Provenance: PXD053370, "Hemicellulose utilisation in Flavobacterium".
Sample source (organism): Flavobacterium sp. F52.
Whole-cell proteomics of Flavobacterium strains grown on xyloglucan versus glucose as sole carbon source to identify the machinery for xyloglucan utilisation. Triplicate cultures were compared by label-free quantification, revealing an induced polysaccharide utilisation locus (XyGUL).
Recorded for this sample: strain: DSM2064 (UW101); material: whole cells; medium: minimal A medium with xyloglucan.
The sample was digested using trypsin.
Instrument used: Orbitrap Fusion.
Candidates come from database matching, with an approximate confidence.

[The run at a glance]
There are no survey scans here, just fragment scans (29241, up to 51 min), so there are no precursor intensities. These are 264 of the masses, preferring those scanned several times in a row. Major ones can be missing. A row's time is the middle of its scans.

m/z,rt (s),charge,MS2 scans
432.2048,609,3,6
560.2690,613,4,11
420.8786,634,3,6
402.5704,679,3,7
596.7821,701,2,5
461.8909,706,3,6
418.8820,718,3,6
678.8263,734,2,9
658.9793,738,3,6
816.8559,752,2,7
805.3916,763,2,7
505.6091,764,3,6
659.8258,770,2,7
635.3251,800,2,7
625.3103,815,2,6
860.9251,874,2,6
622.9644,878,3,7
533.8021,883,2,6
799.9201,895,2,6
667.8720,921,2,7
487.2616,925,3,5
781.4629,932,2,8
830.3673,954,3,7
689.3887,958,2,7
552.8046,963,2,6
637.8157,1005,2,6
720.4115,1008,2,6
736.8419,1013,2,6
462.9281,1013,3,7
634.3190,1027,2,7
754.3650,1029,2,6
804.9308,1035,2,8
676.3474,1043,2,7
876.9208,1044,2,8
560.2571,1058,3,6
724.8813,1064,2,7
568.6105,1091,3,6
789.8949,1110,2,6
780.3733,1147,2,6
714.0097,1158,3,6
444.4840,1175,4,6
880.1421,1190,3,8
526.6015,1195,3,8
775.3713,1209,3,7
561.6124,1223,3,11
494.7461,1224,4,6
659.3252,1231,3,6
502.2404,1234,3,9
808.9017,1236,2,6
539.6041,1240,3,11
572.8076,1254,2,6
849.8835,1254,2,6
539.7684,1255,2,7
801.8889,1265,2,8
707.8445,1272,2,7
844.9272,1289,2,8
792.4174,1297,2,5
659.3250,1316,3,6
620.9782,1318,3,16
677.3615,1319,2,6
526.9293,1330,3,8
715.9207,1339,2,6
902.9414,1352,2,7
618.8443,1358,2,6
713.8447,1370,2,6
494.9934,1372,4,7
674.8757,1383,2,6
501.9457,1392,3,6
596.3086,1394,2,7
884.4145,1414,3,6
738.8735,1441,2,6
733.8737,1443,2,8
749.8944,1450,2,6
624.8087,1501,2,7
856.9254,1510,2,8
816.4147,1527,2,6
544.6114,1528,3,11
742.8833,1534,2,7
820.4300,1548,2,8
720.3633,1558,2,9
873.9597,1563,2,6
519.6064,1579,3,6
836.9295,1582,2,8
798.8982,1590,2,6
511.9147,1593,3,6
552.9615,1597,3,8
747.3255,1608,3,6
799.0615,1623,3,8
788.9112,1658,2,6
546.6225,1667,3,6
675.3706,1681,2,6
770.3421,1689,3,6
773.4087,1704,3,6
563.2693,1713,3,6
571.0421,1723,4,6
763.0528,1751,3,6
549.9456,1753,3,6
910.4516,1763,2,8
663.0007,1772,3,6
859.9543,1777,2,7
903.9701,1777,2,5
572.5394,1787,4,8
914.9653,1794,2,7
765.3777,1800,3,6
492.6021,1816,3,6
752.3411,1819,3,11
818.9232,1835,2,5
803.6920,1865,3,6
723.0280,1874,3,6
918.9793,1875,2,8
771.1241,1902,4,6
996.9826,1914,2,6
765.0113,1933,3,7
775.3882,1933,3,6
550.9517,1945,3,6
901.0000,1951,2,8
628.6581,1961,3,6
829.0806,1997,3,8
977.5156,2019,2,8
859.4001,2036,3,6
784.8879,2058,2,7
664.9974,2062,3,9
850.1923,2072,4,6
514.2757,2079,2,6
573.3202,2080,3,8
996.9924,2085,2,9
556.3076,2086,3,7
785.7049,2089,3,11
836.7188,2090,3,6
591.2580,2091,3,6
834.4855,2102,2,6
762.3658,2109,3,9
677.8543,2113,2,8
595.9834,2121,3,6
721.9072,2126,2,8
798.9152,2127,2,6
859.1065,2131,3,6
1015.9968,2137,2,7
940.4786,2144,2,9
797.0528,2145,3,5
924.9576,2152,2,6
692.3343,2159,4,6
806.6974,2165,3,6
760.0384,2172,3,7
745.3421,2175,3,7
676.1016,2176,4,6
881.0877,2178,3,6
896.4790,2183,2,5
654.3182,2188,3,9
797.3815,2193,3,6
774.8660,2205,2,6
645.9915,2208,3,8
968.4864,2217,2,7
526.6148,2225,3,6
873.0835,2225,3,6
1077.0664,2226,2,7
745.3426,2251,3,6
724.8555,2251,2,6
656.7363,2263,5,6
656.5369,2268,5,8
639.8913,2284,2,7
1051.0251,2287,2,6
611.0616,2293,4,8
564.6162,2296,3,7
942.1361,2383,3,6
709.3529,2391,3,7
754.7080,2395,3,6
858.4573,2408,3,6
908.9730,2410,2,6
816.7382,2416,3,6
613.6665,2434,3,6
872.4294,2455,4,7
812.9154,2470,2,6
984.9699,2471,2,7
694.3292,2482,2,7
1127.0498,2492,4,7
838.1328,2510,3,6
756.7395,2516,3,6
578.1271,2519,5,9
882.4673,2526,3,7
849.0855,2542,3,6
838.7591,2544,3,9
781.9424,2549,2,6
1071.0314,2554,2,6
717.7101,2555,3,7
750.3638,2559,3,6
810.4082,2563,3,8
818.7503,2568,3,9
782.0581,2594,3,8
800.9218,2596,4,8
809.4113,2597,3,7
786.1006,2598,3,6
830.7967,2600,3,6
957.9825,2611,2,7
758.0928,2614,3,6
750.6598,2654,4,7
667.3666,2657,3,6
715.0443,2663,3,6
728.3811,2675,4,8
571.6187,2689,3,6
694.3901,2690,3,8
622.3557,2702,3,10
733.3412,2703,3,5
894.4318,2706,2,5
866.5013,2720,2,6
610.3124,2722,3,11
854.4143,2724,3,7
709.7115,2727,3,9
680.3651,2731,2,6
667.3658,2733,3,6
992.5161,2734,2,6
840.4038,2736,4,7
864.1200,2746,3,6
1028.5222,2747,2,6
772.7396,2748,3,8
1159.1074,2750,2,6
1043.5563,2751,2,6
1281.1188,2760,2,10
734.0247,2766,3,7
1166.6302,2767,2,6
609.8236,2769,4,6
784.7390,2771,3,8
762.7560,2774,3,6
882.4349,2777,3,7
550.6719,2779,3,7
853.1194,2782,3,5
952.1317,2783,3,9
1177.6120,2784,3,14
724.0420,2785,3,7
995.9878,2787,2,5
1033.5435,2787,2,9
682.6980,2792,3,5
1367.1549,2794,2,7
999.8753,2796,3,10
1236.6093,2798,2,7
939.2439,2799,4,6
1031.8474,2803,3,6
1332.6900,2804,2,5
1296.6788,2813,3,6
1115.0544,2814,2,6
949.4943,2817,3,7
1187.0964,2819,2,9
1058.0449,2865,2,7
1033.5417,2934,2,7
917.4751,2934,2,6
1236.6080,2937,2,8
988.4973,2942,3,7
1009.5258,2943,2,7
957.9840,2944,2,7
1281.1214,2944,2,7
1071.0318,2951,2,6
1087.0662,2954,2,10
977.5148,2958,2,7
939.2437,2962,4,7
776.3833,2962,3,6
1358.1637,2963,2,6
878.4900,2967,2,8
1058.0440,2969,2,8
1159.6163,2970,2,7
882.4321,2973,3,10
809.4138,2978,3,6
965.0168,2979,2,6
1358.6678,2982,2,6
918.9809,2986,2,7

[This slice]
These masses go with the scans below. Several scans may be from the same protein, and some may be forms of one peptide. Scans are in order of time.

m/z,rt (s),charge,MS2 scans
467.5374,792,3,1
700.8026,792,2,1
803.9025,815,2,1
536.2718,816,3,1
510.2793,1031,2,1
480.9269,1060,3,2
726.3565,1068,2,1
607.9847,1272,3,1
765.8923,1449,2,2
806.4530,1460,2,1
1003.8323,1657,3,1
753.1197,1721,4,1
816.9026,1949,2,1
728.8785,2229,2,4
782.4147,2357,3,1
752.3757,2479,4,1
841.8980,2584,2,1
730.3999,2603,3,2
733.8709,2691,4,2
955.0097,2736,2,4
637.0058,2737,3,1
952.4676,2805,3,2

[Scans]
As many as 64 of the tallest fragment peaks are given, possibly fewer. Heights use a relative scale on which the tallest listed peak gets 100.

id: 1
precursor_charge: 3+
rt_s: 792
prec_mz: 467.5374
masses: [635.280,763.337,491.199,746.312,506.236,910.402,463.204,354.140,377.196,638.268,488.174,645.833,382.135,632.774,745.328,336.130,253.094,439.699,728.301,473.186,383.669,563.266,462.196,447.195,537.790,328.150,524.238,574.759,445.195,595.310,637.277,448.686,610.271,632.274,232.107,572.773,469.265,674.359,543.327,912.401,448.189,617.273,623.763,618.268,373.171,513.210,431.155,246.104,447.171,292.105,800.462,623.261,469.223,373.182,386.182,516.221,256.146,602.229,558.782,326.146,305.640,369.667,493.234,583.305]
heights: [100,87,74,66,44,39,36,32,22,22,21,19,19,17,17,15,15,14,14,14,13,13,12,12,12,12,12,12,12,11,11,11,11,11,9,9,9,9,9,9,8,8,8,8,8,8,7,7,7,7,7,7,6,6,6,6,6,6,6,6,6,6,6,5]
Fragment annotation: y3 +MAR 377.196 | y4 +E 506.236 | y5 +E 635.280 | y6 +Q 763.337 | y7 +F 910.402 | y8^2 +H 524.238 | y9^2 +T 574.759 | y10^2 +D 632.274 | b2 +HD 253.094 | b3 +T 354.140 | b4 +H 491.199 | b4^2 246.104 | b5 +F 638.268 | b6^2 +Q 383.669 | b7^2 +E 448.189 | y5-H2O 617.273 | y6-H2O 745.328 | y6-NH3 746.312 | y6-H2O^2 373.171 | y7-NH3^2 447.195 | y10-H2O^2 623.261 | y10-NH3^2 623.763 | b3-H2O 336.130 | b4-H2O 473.186 | a3 326.146 | a4 463.204 | a5 610.271 | int(THF) 386.182
ID: HDTHFQEEMAR
Match confidence: 0.99
Could also be: none close
Source protein: Cytochrome C oxidase Cbb3 (SAMN02927916_1394, A0ABY0LHQ3, Flavobacterium anhuiense)

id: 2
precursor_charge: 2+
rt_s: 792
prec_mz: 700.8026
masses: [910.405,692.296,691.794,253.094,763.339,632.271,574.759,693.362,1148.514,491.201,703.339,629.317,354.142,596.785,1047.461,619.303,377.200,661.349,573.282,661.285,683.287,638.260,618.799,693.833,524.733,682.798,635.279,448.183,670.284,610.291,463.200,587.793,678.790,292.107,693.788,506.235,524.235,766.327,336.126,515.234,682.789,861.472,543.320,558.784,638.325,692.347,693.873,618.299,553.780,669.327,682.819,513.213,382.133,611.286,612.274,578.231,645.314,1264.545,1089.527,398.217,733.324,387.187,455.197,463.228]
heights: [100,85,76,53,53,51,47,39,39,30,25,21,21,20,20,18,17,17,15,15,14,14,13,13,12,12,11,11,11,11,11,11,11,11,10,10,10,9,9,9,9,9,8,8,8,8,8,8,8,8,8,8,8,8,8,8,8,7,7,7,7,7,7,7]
The same neutral mass as scan 1, at another charge and at about the same time. Shared peaks include that scan's y3, y4, y5, y6, y7, y8^2, y9^2 and y10^2.
Fragment annotation: y3 +MAR 377.200 | y4 +E 506.235 | y5 +E 635.279 | y6 +Q 763.339 | y7 +F 910.405 | y8 +H 1047.461 | y8^2 524.235 | y9 +T 1148.514 | y9^2 574.759 | y10^2 +D 632.271 | b2 +HD 253.094 | b3 +T 354.142 | b4 +H 491.201 | b5 +F 638.260 | b6 +Q 766.327 | b7^2 +E 448.183 | b9^2 +EM 578.231 | y8-H2O^2 515.234 | b3-H2O 336.126 | a4 463.200 | parent-H2O^2 691.794 | parent-NH3^2 692.296 | y8^2 M+1 524.733
ID: HDTHFQEEMAR
Match confidence: 0.99
Could also be: none close
Source protein: Cytochrome C oxidase Cbb3 (SAMN02927916_1394, A0ABY0LHQ3, Flavobacterium anhuiense)

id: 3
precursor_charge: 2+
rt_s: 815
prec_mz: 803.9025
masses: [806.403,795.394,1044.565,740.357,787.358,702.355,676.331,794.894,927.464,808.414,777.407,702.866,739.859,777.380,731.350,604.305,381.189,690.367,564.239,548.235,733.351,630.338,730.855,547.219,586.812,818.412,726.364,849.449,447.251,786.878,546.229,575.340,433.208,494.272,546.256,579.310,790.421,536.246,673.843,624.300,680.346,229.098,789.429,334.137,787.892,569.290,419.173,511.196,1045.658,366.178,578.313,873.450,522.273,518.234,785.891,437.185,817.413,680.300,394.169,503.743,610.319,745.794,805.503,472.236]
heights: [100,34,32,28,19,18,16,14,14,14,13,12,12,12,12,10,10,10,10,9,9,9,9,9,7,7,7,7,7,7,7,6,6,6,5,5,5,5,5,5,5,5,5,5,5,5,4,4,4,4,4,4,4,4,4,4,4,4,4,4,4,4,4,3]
Fragment annotation: y5 604.305 | y8 +HSV 927.464 | y12^2 739.859 | b3 +KHD 381.189 | b4 +L 494.272 | b5 +W 680.346 | b6 +H 817.413 | b12^2 730.855 | y12-NH3^2 731.350 | parent-NH3^2 795.394 | int(HDL) 366.178
ID: KHDLWHSVNQNTK
Match confidence: 0.98
Could also be: none close

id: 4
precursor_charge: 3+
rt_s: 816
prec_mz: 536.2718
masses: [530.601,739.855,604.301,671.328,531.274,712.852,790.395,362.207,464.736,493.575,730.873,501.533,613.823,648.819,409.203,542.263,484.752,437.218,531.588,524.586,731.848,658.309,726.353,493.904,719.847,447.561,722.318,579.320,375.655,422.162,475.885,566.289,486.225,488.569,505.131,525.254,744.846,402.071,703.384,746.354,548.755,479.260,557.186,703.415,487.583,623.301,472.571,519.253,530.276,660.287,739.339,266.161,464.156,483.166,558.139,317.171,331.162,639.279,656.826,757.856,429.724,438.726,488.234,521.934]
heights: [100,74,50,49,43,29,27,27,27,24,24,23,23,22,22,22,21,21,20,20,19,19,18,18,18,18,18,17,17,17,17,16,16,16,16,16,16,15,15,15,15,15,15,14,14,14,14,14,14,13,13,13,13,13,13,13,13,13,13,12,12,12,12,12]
Fragment annotation: y3 +NTK 362.207 | y5 +NQ 604.301 | y6 +V 703.384 | y7 +S 790.395 | y10^2 +LWH 613.823 | y11^2 +D 671.328 | y12^2 +H 739.855 | y12^3 493.575 | b2 +KH 266.161 | b6^2 409.203 | b10^2 623.301 | y9-NH3^2 548.755 | parent-H2O^3 530.276 | parent-NH3^3 530.601
ID: KHDLWHSVNQNTK
Match confidence: 0.95
Could also be: none close

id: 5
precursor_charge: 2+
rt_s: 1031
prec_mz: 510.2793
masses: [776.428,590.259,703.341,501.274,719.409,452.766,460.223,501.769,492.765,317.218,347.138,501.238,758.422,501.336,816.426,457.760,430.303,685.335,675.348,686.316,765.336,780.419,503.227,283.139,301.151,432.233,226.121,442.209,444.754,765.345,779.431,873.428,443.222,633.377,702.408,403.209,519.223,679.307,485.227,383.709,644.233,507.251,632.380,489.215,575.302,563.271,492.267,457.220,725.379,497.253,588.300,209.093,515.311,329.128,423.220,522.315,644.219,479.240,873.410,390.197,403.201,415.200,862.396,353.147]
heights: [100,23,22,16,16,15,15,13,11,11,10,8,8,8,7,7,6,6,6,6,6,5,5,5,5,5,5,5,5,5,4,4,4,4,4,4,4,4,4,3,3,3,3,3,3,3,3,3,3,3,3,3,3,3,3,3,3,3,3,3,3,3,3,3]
Fragment annotation: y3 +IGK 317.218 | y4 +I 430.303 | y5 +A 501.336 | y6 +M 632.380 | y7 +S 719.409 | y8 +G 776.428 | y9^2 +K 452.766 | b3 +DKG 301.151 | b5 +SM 519.223 | b6 +A 590.259 | b7 +I 703.341 | b8 +I 816.426 | y8-H2O 758.422 | b2-H2O 226.121 | b3-H2O 283.139 | b7-H2O 685.335 | b7-NH3 686.316 | a7 675.348 | parent-H2O^2 501.274 | parent-NH3^2 501.769 | int(GSMA) 347.138 | int(SMAI) 403.201
ID: DKGSMAIIGK
Match confidence: 0.99
Could also be: none close
Source protein: NADH:ubiquinone reductase (non-electrogenic) (SAMN02927916_2024, A0ABY0LNC9, Flavobacterium anhuiense)

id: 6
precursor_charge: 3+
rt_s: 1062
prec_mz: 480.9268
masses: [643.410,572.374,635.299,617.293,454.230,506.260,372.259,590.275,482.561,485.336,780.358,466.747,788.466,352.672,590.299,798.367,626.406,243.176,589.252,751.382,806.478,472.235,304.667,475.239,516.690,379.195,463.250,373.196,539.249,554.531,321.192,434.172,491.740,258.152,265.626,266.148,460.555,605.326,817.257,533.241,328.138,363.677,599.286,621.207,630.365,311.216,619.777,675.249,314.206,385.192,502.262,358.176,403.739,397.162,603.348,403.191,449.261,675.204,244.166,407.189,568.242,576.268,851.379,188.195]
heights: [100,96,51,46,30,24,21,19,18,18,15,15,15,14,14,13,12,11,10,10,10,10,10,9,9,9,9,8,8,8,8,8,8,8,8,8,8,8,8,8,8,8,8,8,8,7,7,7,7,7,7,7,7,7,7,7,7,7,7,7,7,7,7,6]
Fragment annotation: y2 +PK 244.166 | y3 +K 372.259 | y4 +I 485.336 | y4^2 243.176 | y5 +S 572.374 | y6 +A 643.410 | y7 +Y 806.478 | y7^2 403.739 | b4 472.235 | b5 +Y 635.299 | b6 +Y 798.367 | y7-H2O 788.466 | b4-H2O 454.230 | b5-H2O 617.293 | b6-H2O 780.358 | b7-H2O 851.379 | b10-H2O^2 590.299 | int(KVDY) 506.260
ID: EKVDYYASIKPK
Match confidence: 0.99
Could also be: none close

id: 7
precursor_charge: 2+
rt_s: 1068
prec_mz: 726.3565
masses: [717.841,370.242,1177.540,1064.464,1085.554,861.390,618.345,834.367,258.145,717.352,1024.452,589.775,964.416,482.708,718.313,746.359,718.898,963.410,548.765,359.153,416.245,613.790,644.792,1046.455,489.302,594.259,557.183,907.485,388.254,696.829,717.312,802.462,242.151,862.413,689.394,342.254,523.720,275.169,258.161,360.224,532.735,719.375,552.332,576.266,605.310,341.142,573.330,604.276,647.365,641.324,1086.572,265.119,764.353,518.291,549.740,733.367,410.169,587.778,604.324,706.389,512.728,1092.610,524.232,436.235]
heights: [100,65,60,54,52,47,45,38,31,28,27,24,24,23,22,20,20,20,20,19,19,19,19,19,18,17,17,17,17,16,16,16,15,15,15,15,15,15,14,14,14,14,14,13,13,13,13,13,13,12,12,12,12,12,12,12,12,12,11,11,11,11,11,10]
Fragment annotation: y2 +QK 275.169 | y3 +I 388.254 | y4 +T 489.302 | y5 +E 618.345 | y6 +D 733.367 | b5 604.324 | b7 +DD 834.367 | b8 +E 963.410 | b9 +T 1064.464 | b9^2 532.735 | b10 +I 1177.540 | y2-NH3 258.145 | y3-H2O 370.242 | b9-H2O 1046.455 | b9-NH3^2 524.232 | b11-NH3^2 644.792 | parent-H2O^2 717.352 | parent-NH3^2 717.841 | b8 M+1 964.416
ID: RGYNLDDETIQK
Match confidence: 0.99
Could also be: none close

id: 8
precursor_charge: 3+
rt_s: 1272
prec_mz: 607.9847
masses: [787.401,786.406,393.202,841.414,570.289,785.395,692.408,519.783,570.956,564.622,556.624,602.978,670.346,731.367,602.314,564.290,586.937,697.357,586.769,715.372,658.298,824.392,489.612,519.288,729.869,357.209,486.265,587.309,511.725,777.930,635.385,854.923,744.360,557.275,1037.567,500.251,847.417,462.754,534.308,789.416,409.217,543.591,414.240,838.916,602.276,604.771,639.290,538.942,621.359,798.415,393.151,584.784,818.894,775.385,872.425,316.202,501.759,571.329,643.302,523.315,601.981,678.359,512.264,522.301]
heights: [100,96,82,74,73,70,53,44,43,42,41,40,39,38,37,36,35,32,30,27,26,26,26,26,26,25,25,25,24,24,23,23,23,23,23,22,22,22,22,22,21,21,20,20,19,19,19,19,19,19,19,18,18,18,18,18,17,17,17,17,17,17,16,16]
Fragment annotation: y6 785.395 | y6^2 393.202 | y8^2 +VD 500.251 | y9^2 +K 564.290 | y12^2 +TTE 729.869 | y13^2 +L 786.406 | b9 1037.567 | b9^2 519.288 | y11-H2O^2 670.346 | parent-H2O^3 601.981 | parent-NH3^3 602.314 | int(PHQFE) 639.290
ID: LHLTTEKVDPHQFEK
Match confidence: 0.90
Could also be: none close

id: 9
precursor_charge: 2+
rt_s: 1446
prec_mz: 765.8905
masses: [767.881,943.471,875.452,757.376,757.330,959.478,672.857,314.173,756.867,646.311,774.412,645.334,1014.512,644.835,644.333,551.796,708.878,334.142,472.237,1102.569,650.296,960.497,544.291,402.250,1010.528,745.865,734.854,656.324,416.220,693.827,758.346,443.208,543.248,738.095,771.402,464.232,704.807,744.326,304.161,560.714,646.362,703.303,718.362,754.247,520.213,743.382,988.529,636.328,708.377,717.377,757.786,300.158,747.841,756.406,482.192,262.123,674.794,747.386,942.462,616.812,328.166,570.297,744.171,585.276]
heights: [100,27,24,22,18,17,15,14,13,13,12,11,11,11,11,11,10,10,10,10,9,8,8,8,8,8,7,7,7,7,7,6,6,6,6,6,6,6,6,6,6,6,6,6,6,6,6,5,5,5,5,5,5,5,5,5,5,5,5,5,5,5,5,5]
Fragment annotation: y3 +VQR 402.250 | y5 +ED 646.311 | y6 +K 774.412 | y7 +T 875.452 | y8 +L 988.529 | y9 +N 1102.569 | y9^2 551.796 | y11^2 +IE 672.857 | y12^2 +A 708.377 | b3 +DAI 300.158 | b5 +EN 543.248 | b6 +L 656.324 | b7 +T 757.376 | b9 +KE 1014.512 | y6-H2O 756.406 | int(AIE) 314.173 | int(KEDV) 472.237
ID: DAIENLTKEDVQR
Match confidence: 0.99
Could also be: none close

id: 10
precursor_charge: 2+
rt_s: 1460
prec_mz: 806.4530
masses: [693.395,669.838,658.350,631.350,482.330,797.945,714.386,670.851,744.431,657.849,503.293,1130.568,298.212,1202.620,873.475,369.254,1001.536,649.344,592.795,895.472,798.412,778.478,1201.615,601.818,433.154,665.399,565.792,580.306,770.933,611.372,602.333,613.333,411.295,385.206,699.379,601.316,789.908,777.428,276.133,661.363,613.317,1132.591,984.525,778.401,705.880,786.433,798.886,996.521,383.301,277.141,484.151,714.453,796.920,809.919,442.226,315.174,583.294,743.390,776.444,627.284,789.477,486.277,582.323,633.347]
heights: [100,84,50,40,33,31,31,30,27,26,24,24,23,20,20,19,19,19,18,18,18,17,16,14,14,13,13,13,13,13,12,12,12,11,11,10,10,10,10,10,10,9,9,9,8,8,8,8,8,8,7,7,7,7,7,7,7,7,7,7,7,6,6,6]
Fragment annotation: y4 503.293 | y5 +Q 631.350 | y6 +I 744.431 | y7 +E 873.475 | y8 +Q 1001.536 | y9 +E 1130.568 | y9^2 565.792 | y10 +A 1201.615 | y10^2 601.316 | y11^2 +L 657.849 | y12^2 +I 714.386 | y13^2 +L 770.933 | b3 +ALI 298.212 | b4 +L 411.295 | b5 +A 482.330 | b6 +E 611.372 | y8-NH3 984.525 | y10-NH3^2 592.795 | y11-NH3^2 649.344 | y12-NH3^2 705.880 | a4 383.301 | parent-NH3^2 797.945 | int(LAEQ) 442.226 | y10^2 M+1 601.818 | y10 M+1 1202.620
ID: ALILAEQEIQNNKK
Match confidence: 0.99
Could also be: none close

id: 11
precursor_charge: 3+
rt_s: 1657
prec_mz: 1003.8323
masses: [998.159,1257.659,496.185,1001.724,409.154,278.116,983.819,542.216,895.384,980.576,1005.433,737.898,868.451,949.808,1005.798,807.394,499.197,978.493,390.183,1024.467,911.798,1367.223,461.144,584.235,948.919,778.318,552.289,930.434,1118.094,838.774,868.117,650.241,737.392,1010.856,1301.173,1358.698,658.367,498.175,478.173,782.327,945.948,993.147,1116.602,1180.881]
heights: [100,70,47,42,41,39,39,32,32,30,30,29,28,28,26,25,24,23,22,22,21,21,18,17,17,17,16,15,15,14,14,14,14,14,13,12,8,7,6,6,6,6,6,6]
Fragment annotation: y12^2 658.367 | y14^2 +TG 737.392 | y22^2 1116.602 | y25^2 +PGQ 1257.659 | y26^2 +S 1301.173 | b2 +YN 278.116 | b3 +M 409.154 | b4 +S 496.185 | b7 +PGQ 778.318 | b4-H2O 478.173 | parent-NH3^3 998.159
ID: YNMSPGQGTEATISVTGTLPNGDKVTDKK
Match confidence: 0.60
Could also be: none close

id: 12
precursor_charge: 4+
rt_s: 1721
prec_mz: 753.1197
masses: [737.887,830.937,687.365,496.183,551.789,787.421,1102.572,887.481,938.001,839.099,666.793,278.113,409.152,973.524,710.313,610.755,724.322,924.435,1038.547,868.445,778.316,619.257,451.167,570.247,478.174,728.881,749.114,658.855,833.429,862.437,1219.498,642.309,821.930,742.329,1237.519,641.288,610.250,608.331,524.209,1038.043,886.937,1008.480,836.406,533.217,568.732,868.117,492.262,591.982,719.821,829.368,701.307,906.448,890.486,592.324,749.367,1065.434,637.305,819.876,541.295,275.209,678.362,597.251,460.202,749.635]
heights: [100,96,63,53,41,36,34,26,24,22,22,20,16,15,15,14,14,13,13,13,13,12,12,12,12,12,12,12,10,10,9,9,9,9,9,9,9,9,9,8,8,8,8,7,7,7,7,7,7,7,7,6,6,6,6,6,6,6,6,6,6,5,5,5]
Fragment annotation: y2 +KK 275.209 | y8 890.486 | y23^3 787.421 | b2 +YN 278.113 | b3 +M 409.152 | b4 +S 496.183 | b7 +PGQ 778.316 | b10 +GTE 1065.434 | b12 +AT 1237.519 | y13-NH3^2 678.362 | y14-NH3^2 728.881 | y16-NH3^2 821.930 | b4-H2O 478.174 | b12-H2O 1219.498 | int(PGQGTE) 570.247
ID: YNMSPGQGTEATISVTGTLPNGDKVTDKK
Match confidence: 0.90
Could also be: none close

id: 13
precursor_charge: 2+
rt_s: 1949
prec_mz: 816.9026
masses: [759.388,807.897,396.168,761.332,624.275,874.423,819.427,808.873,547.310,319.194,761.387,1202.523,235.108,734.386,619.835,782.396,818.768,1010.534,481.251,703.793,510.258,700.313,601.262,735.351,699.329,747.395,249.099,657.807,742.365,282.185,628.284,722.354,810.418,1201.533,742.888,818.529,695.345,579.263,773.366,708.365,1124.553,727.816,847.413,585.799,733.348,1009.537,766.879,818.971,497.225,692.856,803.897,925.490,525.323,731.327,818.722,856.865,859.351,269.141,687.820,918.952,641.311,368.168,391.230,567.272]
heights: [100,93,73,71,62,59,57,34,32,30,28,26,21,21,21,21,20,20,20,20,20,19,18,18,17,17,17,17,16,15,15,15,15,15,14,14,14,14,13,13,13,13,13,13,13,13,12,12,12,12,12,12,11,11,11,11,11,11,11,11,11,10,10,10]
Fragment annotation: y3 +TAK 319.194 | y5 +DI 547.310 | y7 +PD 759.388 | y9 +HL 1009.537 | y10 +D 1124.553 | y12^2 +FI 692.856 | y13^2 +H 761.387 | b2 +[Gln->pyro-Glu]-QH 249.099 | b3 +F 396.168 | b5 +ID 624.275 | b6 +H 761.332 | b7 +L 874.423 | b10 +PDD 1201.533 | b10^2 601.262 | b11^2 +I 657.807 | y7-NH3 742.365 | b12-H2O^2 699.329 | b13-NH3^2 735.351 | a3 368.168 | parent-H2O^2 807.897
ID: [Gln->pyro-Glu]-QHFIDHLPDDITAK
Match confidence: 0.99
Could also be: none close

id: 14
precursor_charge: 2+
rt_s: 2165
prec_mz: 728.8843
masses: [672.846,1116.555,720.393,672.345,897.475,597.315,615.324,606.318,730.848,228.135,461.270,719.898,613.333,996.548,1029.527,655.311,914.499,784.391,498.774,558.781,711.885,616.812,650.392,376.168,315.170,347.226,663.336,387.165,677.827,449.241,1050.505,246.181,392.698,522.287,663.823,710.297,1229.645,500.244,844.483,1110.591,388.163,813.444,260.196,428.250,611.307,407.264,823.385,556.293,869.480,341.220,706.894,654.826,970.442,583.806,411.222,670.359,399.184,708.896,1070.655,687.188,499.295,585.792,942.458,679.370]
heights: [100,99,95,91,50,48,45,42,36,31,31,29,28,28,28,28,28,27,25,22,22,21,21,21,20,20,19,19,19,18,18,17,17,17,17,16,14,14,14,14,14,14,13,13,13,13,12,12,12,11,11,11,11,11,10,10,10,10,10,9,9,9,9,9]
Fragment annotation: y2 +IK 260.196 | y3 +F 407.264 | y4 +D 522.287 | y5 +K 650.392 | y6 +Y 813.444 | y7 +T 914.499 | y8 +D 1029.527 | y9 +S 1116.555 | y9^2 558.781 | y10 +L 1229.645 | y10^2 615.324 | y11^2 +N 672.345 | b2 +IN 228.135 | b3 +L 341.220 | b4 +S 428.250 | b9 1050.505 | y7-NH3 897.475 | y7-NH3^2 449.241 | y10-H2O^2 606.318 | y11-H2O^2 663.336 | y11-NH3^2 663.823 | b4-NH3 411.222 | y11^2 M+1 672.846
ID: INLSDTYKDFIK
Match confidence: 0.99
Could also be: none close

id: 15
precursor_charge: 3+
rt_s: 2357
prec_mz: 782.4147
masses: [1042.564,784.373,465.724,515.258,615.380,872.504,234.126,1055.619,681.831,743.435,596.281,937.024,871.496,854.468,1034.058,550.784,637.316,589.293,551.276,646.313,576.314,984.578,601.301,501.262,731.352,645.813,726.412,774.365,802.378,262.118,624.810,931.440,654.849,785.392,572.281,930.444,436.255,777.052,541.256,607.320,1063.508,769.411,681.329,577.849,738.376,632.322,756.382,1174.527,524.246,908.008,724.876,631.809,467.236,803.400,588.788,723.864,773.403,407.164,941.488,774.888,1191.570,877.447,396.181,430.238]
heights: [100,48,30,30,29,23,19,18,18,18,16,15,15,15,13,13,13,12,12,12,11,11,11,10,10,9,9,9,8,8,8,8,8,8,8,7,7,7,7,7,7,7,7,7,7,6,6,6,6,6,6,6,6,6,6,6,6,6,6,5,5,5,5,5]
Fragment annotation: y6 615.380 | y7 +Q 743.435 | y8 +Q 871.496 | y8^2 436.255 | y9 +I 984.578 | y10 +A 1055.619 | y11^2 +V 577.849 | y17^2 908.008 | y20^2 +PDG 1042.564 | b2 +NF 262.118 | b10 1063.508 | b11 +Q 1191.570 | b11^2 596.281 | b12^2 +V 645.813 | b13^2 +A 681.329 | y7-NH3 726.412 | y8-NH3 854.468 | y20-NH3^2 1034.058 | b11-NH3 1174.527 | a2 234.126 | int(PDGH) 407.164 | b12^2 M+1 646.313
ID: NFPDGHPQVAQVAIQQGLNLAK
Match confidence: 0.90
Could also be: none close
Source protein: NADH:ubiquinone reductase (non-electrogenic) (SAMN02927916_2024, A0ABY0LNC9, Flavobacterium anhuiense)

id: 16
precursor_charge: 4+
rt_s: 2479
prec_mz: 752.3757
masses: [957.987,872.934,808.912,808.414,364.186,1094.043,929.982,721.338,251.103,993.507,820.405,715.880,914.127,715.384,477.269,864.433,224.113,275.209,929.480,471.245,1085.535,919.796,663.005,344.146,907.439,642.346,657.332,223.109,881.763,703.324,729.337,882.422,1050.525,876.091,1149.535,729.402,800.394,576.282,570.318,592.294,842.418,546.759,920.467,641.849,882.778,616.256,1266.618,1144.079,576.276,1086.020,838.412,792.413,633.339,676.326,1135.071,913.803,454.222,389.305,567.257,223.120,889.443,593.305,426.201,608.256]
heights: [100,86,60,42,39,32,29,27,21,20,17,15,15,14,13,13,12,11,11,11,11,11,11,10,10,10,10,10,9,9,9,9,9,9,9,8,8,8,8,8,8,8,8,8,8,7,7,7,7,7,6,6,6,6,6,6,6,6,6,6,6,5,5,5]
Fragment annotation: y2 +KK 275.209 | y10^2 641.849 | y11^2 +F 715.384 | y13^2 +DA 808.414 | y14^2 +E 872.934 | y15^2 +L 929.480 | y16^2 +G 957.987 | y17^2 +A 993.507 | y18^2 +N 1050.525 | y19^2 +S 1094.043 | y23^3 881.763 | b2 +SY 251.103 | b3 +L 364.186 | b4 +I 477.269 | b5 +D 592.294 | b6 +E 721.338 | b7 +V 820.405 | b8 +S 907.439 | b11 +NAG 1149.535 | y10-NH3^2 633.339 | y14-NH3^2 864.433 | y15-H2O^2 920.467 | y19-NH3^2 1085.535 | y20-NH3^2 1135.071 | b6-H2O 703.324 | a2 223.109 | a7 792.413 | int(DEV) 344.146 | int(LIDE) 471.245 | y10^2 M+1 642.346 | y11^2 M+1 715.880 | y13^2 M+1 808.912
ID: SYLIDEVSNAGLEDAFIQHTNWDIKK
Match confidence: 0.99
Could also be: none close

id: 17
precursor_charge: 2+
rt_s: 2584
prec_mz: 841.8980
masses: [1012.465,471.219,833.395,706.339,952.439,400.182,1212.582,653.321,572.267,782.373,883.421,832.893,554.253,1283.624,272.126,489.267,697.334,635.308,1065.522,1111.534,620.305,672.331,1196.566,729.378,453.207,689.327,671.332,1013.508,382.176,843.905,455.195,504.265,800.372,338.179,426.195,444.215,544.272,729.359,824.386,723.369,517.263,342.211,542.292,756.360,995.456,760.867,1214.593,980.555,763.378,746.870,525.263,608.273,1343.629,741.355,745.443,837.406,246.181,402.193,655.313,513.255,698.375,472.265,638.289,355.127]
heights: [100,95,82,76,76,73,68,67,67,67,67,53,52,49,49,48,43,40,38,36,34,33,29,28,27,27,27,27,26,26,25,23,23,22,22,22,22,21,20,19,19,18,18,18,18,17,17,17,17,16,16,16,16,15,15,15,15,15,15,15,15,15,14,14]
Fragment annotation: y2 +VK 246.181 | y4 +EE 504.265 | y5 +M 635.308 | y6 +F 782.373 | y7 +T 883.421 | y8 +E 1012.465 | y9 +V 1111.534 | y10 +T 1212.582 | y11 +A 1283.624 | y12^2 +Q 706.339 | b3 +GDV 272.126 | b4 +Q 400.182 | b5 +A 471.219 | b6 +T 572.267 | b7 +V 671.332 | b8 +E 800.372 | y12-H2O^2 697.334 | y13-H2O^2 746.870 | b4-H2O 382.176 | b5-H2O 453.207 | b6-H2O 554.253 | b7-H2O 653.321 | a6 544.272 | parent-H2O^2 832.893 | parent-H2O^2 M+1 833.395
ID: GDVQATVETFMEEVK
Match confidence: 0.99
Could also be: none close
Source protein: DNA-binding protein HU (BB050_01085, A0A1G5AT11, Flavobacterium anhuiense)

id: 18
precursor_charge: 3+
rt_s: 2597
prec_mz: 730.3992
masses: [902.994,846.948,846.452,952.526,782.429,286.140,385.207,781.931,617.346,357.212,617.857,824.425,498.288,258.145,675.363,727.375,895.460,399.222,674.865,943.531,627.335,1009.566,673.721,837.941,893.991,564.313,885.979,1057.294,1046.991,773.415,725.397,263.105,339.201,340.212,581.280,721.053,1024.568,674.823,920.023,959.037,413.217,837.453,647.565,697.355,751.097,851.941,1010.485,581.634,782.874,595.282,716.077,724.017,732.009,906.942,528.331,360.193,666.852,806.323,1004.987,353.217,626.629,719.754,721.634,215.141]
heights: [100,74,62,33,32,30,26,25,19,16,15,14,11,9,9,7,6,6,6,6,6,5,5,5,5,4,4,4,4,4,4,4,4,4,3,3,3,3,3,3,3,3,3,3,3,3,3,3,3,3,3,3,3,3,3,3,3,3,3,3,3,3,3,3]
Fragment annotation: y4 564.313 | y5 +Y 727.375 | y6 +P 824.425 | y7 +A 895.460 | y10^2 +PLK 617.346 | y11^2 +D 674.865 | y13^2 +TI 781.931 | y14^2 +E 846.452 | y15^2 +L 902.994 | y16^2 +V 952.526 | b3 +GDL 286.140 | b4 +V 385.207 | b5 +L 498.288 | b6 +E 627.335 | y13-NH3^2 773.415 | y14-H2O^2 837.453 | y14-NH3^2 837.941 | y15-H2O^2 893.991 | a3 258.145 | a4 357.212 | y11^2 M+1 675.363 | y13^2 M+1 782.429 | y14^2 M+1 846.948
ID: GDLVLETIDPLKAPYFLER
Match confidence: 0.99
Could also be: none close
Source protein: 4-deoxy-L-threo-5-hexosulose-uronate ketol-isomerase (kduI, A0ABY0M288, Flavobacterium anhuiense)

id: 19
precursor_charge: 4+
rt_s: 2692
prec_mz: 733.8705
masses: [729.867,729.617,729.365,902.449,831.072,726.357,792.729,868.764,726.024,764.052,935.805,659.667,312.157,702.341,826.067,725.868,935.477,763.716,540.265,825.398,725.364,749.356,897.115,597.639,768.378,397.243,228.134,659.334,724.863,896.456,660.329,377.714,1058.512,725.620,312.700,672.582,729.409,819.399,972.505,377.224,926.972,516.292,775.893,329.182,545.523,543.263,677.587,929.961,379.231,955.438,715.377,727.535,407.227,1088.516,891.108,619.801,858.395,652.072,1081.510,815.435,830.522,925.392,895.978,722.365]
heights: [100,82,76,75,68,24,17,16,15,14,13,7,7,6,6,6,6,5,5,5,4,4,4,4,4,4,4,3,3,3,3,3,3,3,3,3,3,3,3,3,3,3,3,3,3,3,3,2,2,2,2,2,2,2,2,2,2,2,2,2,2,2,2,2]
Fragment annotation: y5^2 312.700 | y6^2 +E 377.224 | y17^3 659.334 | y18^3 +E 702.341 | y19^2 +A 1088.516 | y19^3 726.024 | y20^3 +L 763.716 | y21^3 +S 792.729 | y22^3 +D 831.072 | y23^3 +I 868.764 | y24^3 +T 902.449 | y25^3 +V 935.477 | b2 +QV 228.134 | b3 +T 329.182 | b3-NH3 312.157 | b5-NH3 540.265 | b17-H2O^2 929.961 | b20-H2O^2 1081.510 | parent-H2O^4 729.365 | parent-NH3^4 729.617 | y17^3 M+1 659.667 | y19^3 M+1 726.357 | parent-NH3^4 M+1 729.867 | y20^3 M+1 764.052 | y25^3 M+1 935.805
ID: QVTIDSLAEADRVFSMLMGDEVPPRR
Match confidence: 0.90
Could also be: none close

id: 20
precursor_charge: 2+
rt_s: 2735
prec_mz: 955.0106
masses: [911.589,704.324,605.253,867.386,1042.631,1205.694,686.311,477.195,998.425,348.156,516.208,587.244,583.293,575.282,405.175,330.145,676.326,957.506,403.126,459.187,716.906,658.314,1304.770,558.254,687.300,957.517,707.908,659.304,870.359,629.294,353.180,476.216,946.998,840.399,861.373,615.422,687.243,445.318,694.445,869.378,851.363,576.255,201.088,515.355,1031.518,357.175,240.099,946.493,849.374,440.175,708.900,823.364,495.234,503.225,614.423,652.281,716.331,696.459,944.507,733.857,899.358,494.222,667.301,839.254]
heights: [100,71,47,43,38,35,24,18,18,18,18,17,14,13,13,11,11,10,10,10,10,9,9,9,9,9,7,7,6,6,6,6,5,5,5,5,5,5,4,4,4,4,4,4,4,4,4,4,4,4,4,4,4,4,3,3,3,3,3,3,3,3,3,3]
Fragment annotation: y5 515.355 | y6 +V 614.423 | y9 +PSL 911.589 | y10 +M 1042.631 | y11 +Y 1205.694 | y12 +V 1304.770 | y13^2 +Q 716.906 | b2 +EA 201.088 | b3 +F 348.156 | b4 +E 477.195 | b5 +Q 605.253 | b6 +V 704.324 | b7 +Y 867.386 | b8 +M 998.425 | y13-H2O^2 707.908 | b3-H2O 330.145 | b4-H2O 459.187 | b5-H2O 587.244 | b6-H2O 686.311 | b6-NH3 687.300 | b7-H2O 849.374 | a6 676.326 | parent-NH3^2 946.493 | int(EQV) 357.175 | int(FEQ) 405.175 | int(AFEQ) 476.216 | parent-NH3^2 M+1 946.998
ID: EAFEQVYMPSLVALIAK
Match confidence: 0.99
Could also be: none close

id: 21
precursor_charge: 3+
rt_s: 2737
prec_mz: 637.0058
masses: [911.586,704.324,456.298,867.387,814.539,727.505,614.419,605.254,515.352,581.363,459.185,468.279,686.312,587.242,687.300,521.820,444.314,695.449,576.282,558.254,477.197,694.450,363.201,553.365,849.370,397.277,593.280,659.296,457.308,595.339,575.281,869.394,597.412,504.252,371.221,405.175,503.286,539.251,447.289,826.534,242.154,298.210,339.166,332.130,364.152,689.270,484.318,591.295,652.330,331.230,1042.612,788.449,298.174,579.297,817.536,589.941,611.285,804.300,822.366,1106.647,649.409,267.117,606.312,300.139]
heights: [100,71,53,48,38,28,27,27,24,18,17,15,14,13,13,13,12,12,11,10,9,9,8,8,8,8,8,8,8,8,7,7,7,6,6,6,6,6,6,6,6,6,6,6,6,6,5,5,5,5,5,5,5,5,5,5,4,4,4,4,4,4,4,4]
The same neutral mass as scan 20, at another charge and at about the same time. Shared peaks include scan 20's b4, b5, b6, b7, y5, y6, y9 and y10.
Fragment annotation: y3 +IAK 331.230 | y4 +L 444.314 | y5 +A 515.352 | y6 +V 614.419 | y7 +L 727.505 | y8 +S 814.539 | y9 +P 911.586 | y9^2 456.298 | y10 +M 1042.612 | y10^2 521.820 | b4 477.197 | b5 +Q 605.254 | b6 +V 704.324 | b7 +Y 867.387 | y9-H2O^2 447.289 | b4-H2O 459.185 | b5-H2O 587.242 | b6-H2O 686.312 | b6-NH3 687.300 | b7-H2O 849.370 | int(PSL) 298.174 | int(ALI) 298.210 | int(LVAL) 397.277 | int(FEQ) 405.175 | int(PSLVA) 468.279 | int(PSLVAL) 581.363
ID: EAFEQVYMPSLVALIAK
Match confidence: 0.99
Could also be: none close

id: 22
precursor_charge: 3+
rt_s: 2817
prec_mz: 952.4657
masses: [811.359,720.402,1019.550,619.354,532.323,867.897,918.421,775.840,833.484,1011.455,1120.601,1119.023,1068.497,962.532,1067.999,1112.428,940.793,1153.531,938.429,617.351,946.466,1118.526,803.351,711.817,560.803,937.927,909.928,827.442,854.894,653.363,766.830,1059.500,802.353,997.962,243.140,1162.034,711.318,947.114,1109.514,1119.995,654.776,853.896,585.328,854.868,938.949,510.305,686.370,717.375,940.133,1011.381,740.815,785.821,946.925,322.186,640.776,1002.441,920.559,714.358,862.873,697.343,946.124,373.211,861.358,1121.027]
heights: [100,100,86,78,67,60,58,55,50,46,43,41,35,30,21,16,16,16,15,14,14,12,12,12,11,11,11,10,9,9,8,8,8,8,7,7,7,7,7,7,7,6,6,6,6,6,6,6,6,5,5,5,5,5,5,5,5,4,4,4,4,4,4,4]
Fragment annotation: -
ID: no peptide assigned
Several fragments fit a peptide of similar m/z: DWDDLHDNTPVIEAITGEITSPLFR, charge 3, m/z 952.13; its peaks: y2 322.186 | y4 532.323 | y5 619.354 | y6 720.402 | y7 833.484 | y8 962.532 | b8 1011.381 | y9 1019.550 | b9 1112.428 | y10 1120.601

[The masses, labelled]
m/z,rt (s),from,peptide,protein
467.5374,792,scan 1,HDTHFQEEMAR,Cytochrome C oxidase Cbb3 (A0ABY0LHQ3)
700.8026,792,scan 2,HDTHFQEEMAR,Cytochrome C oxidase Cbb3 (A0ABY0LHQ3)
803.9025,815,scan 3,KHDLWHSVNQNTK,-
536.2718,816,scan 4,KHDLWHSVNQNTK,-
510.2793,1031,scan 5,DKGSMAIIGK,NADH:ubiquinone reductase (non-electrogenic) (A0ABY0LNC9)
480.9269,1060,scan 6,EKVDYYASIKPK,-
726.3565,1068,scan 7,RGYNLDDETIQK,-
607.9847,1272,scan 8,LHLTTEKVDPHQFEK,-
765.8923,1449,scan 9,DAIENLTKEDVQR,-
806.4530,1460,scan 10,ALILAEQEIQNNKK,-
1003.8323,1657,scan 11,YNMSPGQGTEATISVTGTLPNGDKVTDKK (uncertain),-
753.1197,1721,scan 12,YNMSPGQGTEATISVTGTLPNGDKVTDKK,-
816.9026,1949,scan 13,[Gln->pyro-Glu]-QHFIDHLPDDITAK,-
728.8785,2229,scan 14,INLSDTYKDFIK,-
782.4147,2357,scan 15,NFPDGHPQVAQVAIQQGLNLAK,NADH:ubiquinone reductase (non-electrogenic) (A0ABY0LNC9)
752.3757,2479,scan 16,SYLIDEVSNAGLEDAFIQHTNWDIKK,-
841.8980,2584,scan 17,GDVQATVETFMEEVK,DNA-binding protein HU (A0A1G5AT11)
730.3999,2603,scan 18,GDLVLETIDPLKAPYFLER,kduI
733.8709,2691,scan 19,QVTIDSLAEADRVFSMLMGDEVPPRR,-
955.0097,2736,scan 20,EAFEQVYMPSLVALIAK,-
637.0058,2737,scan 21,EAFEQVYMPSLVALIAK,-
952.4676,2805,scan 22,unlabelled,-

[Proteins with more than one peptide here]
- Scans 5 and 15: 2 peptides of NADH:ubiquinone reductase (non-electrogenic) (SAMN02927916_2024, A0ABY0LNC9, Flavobacterium anhuiense). These scans cover residues 306-327 and 345-354 of its 421 residues.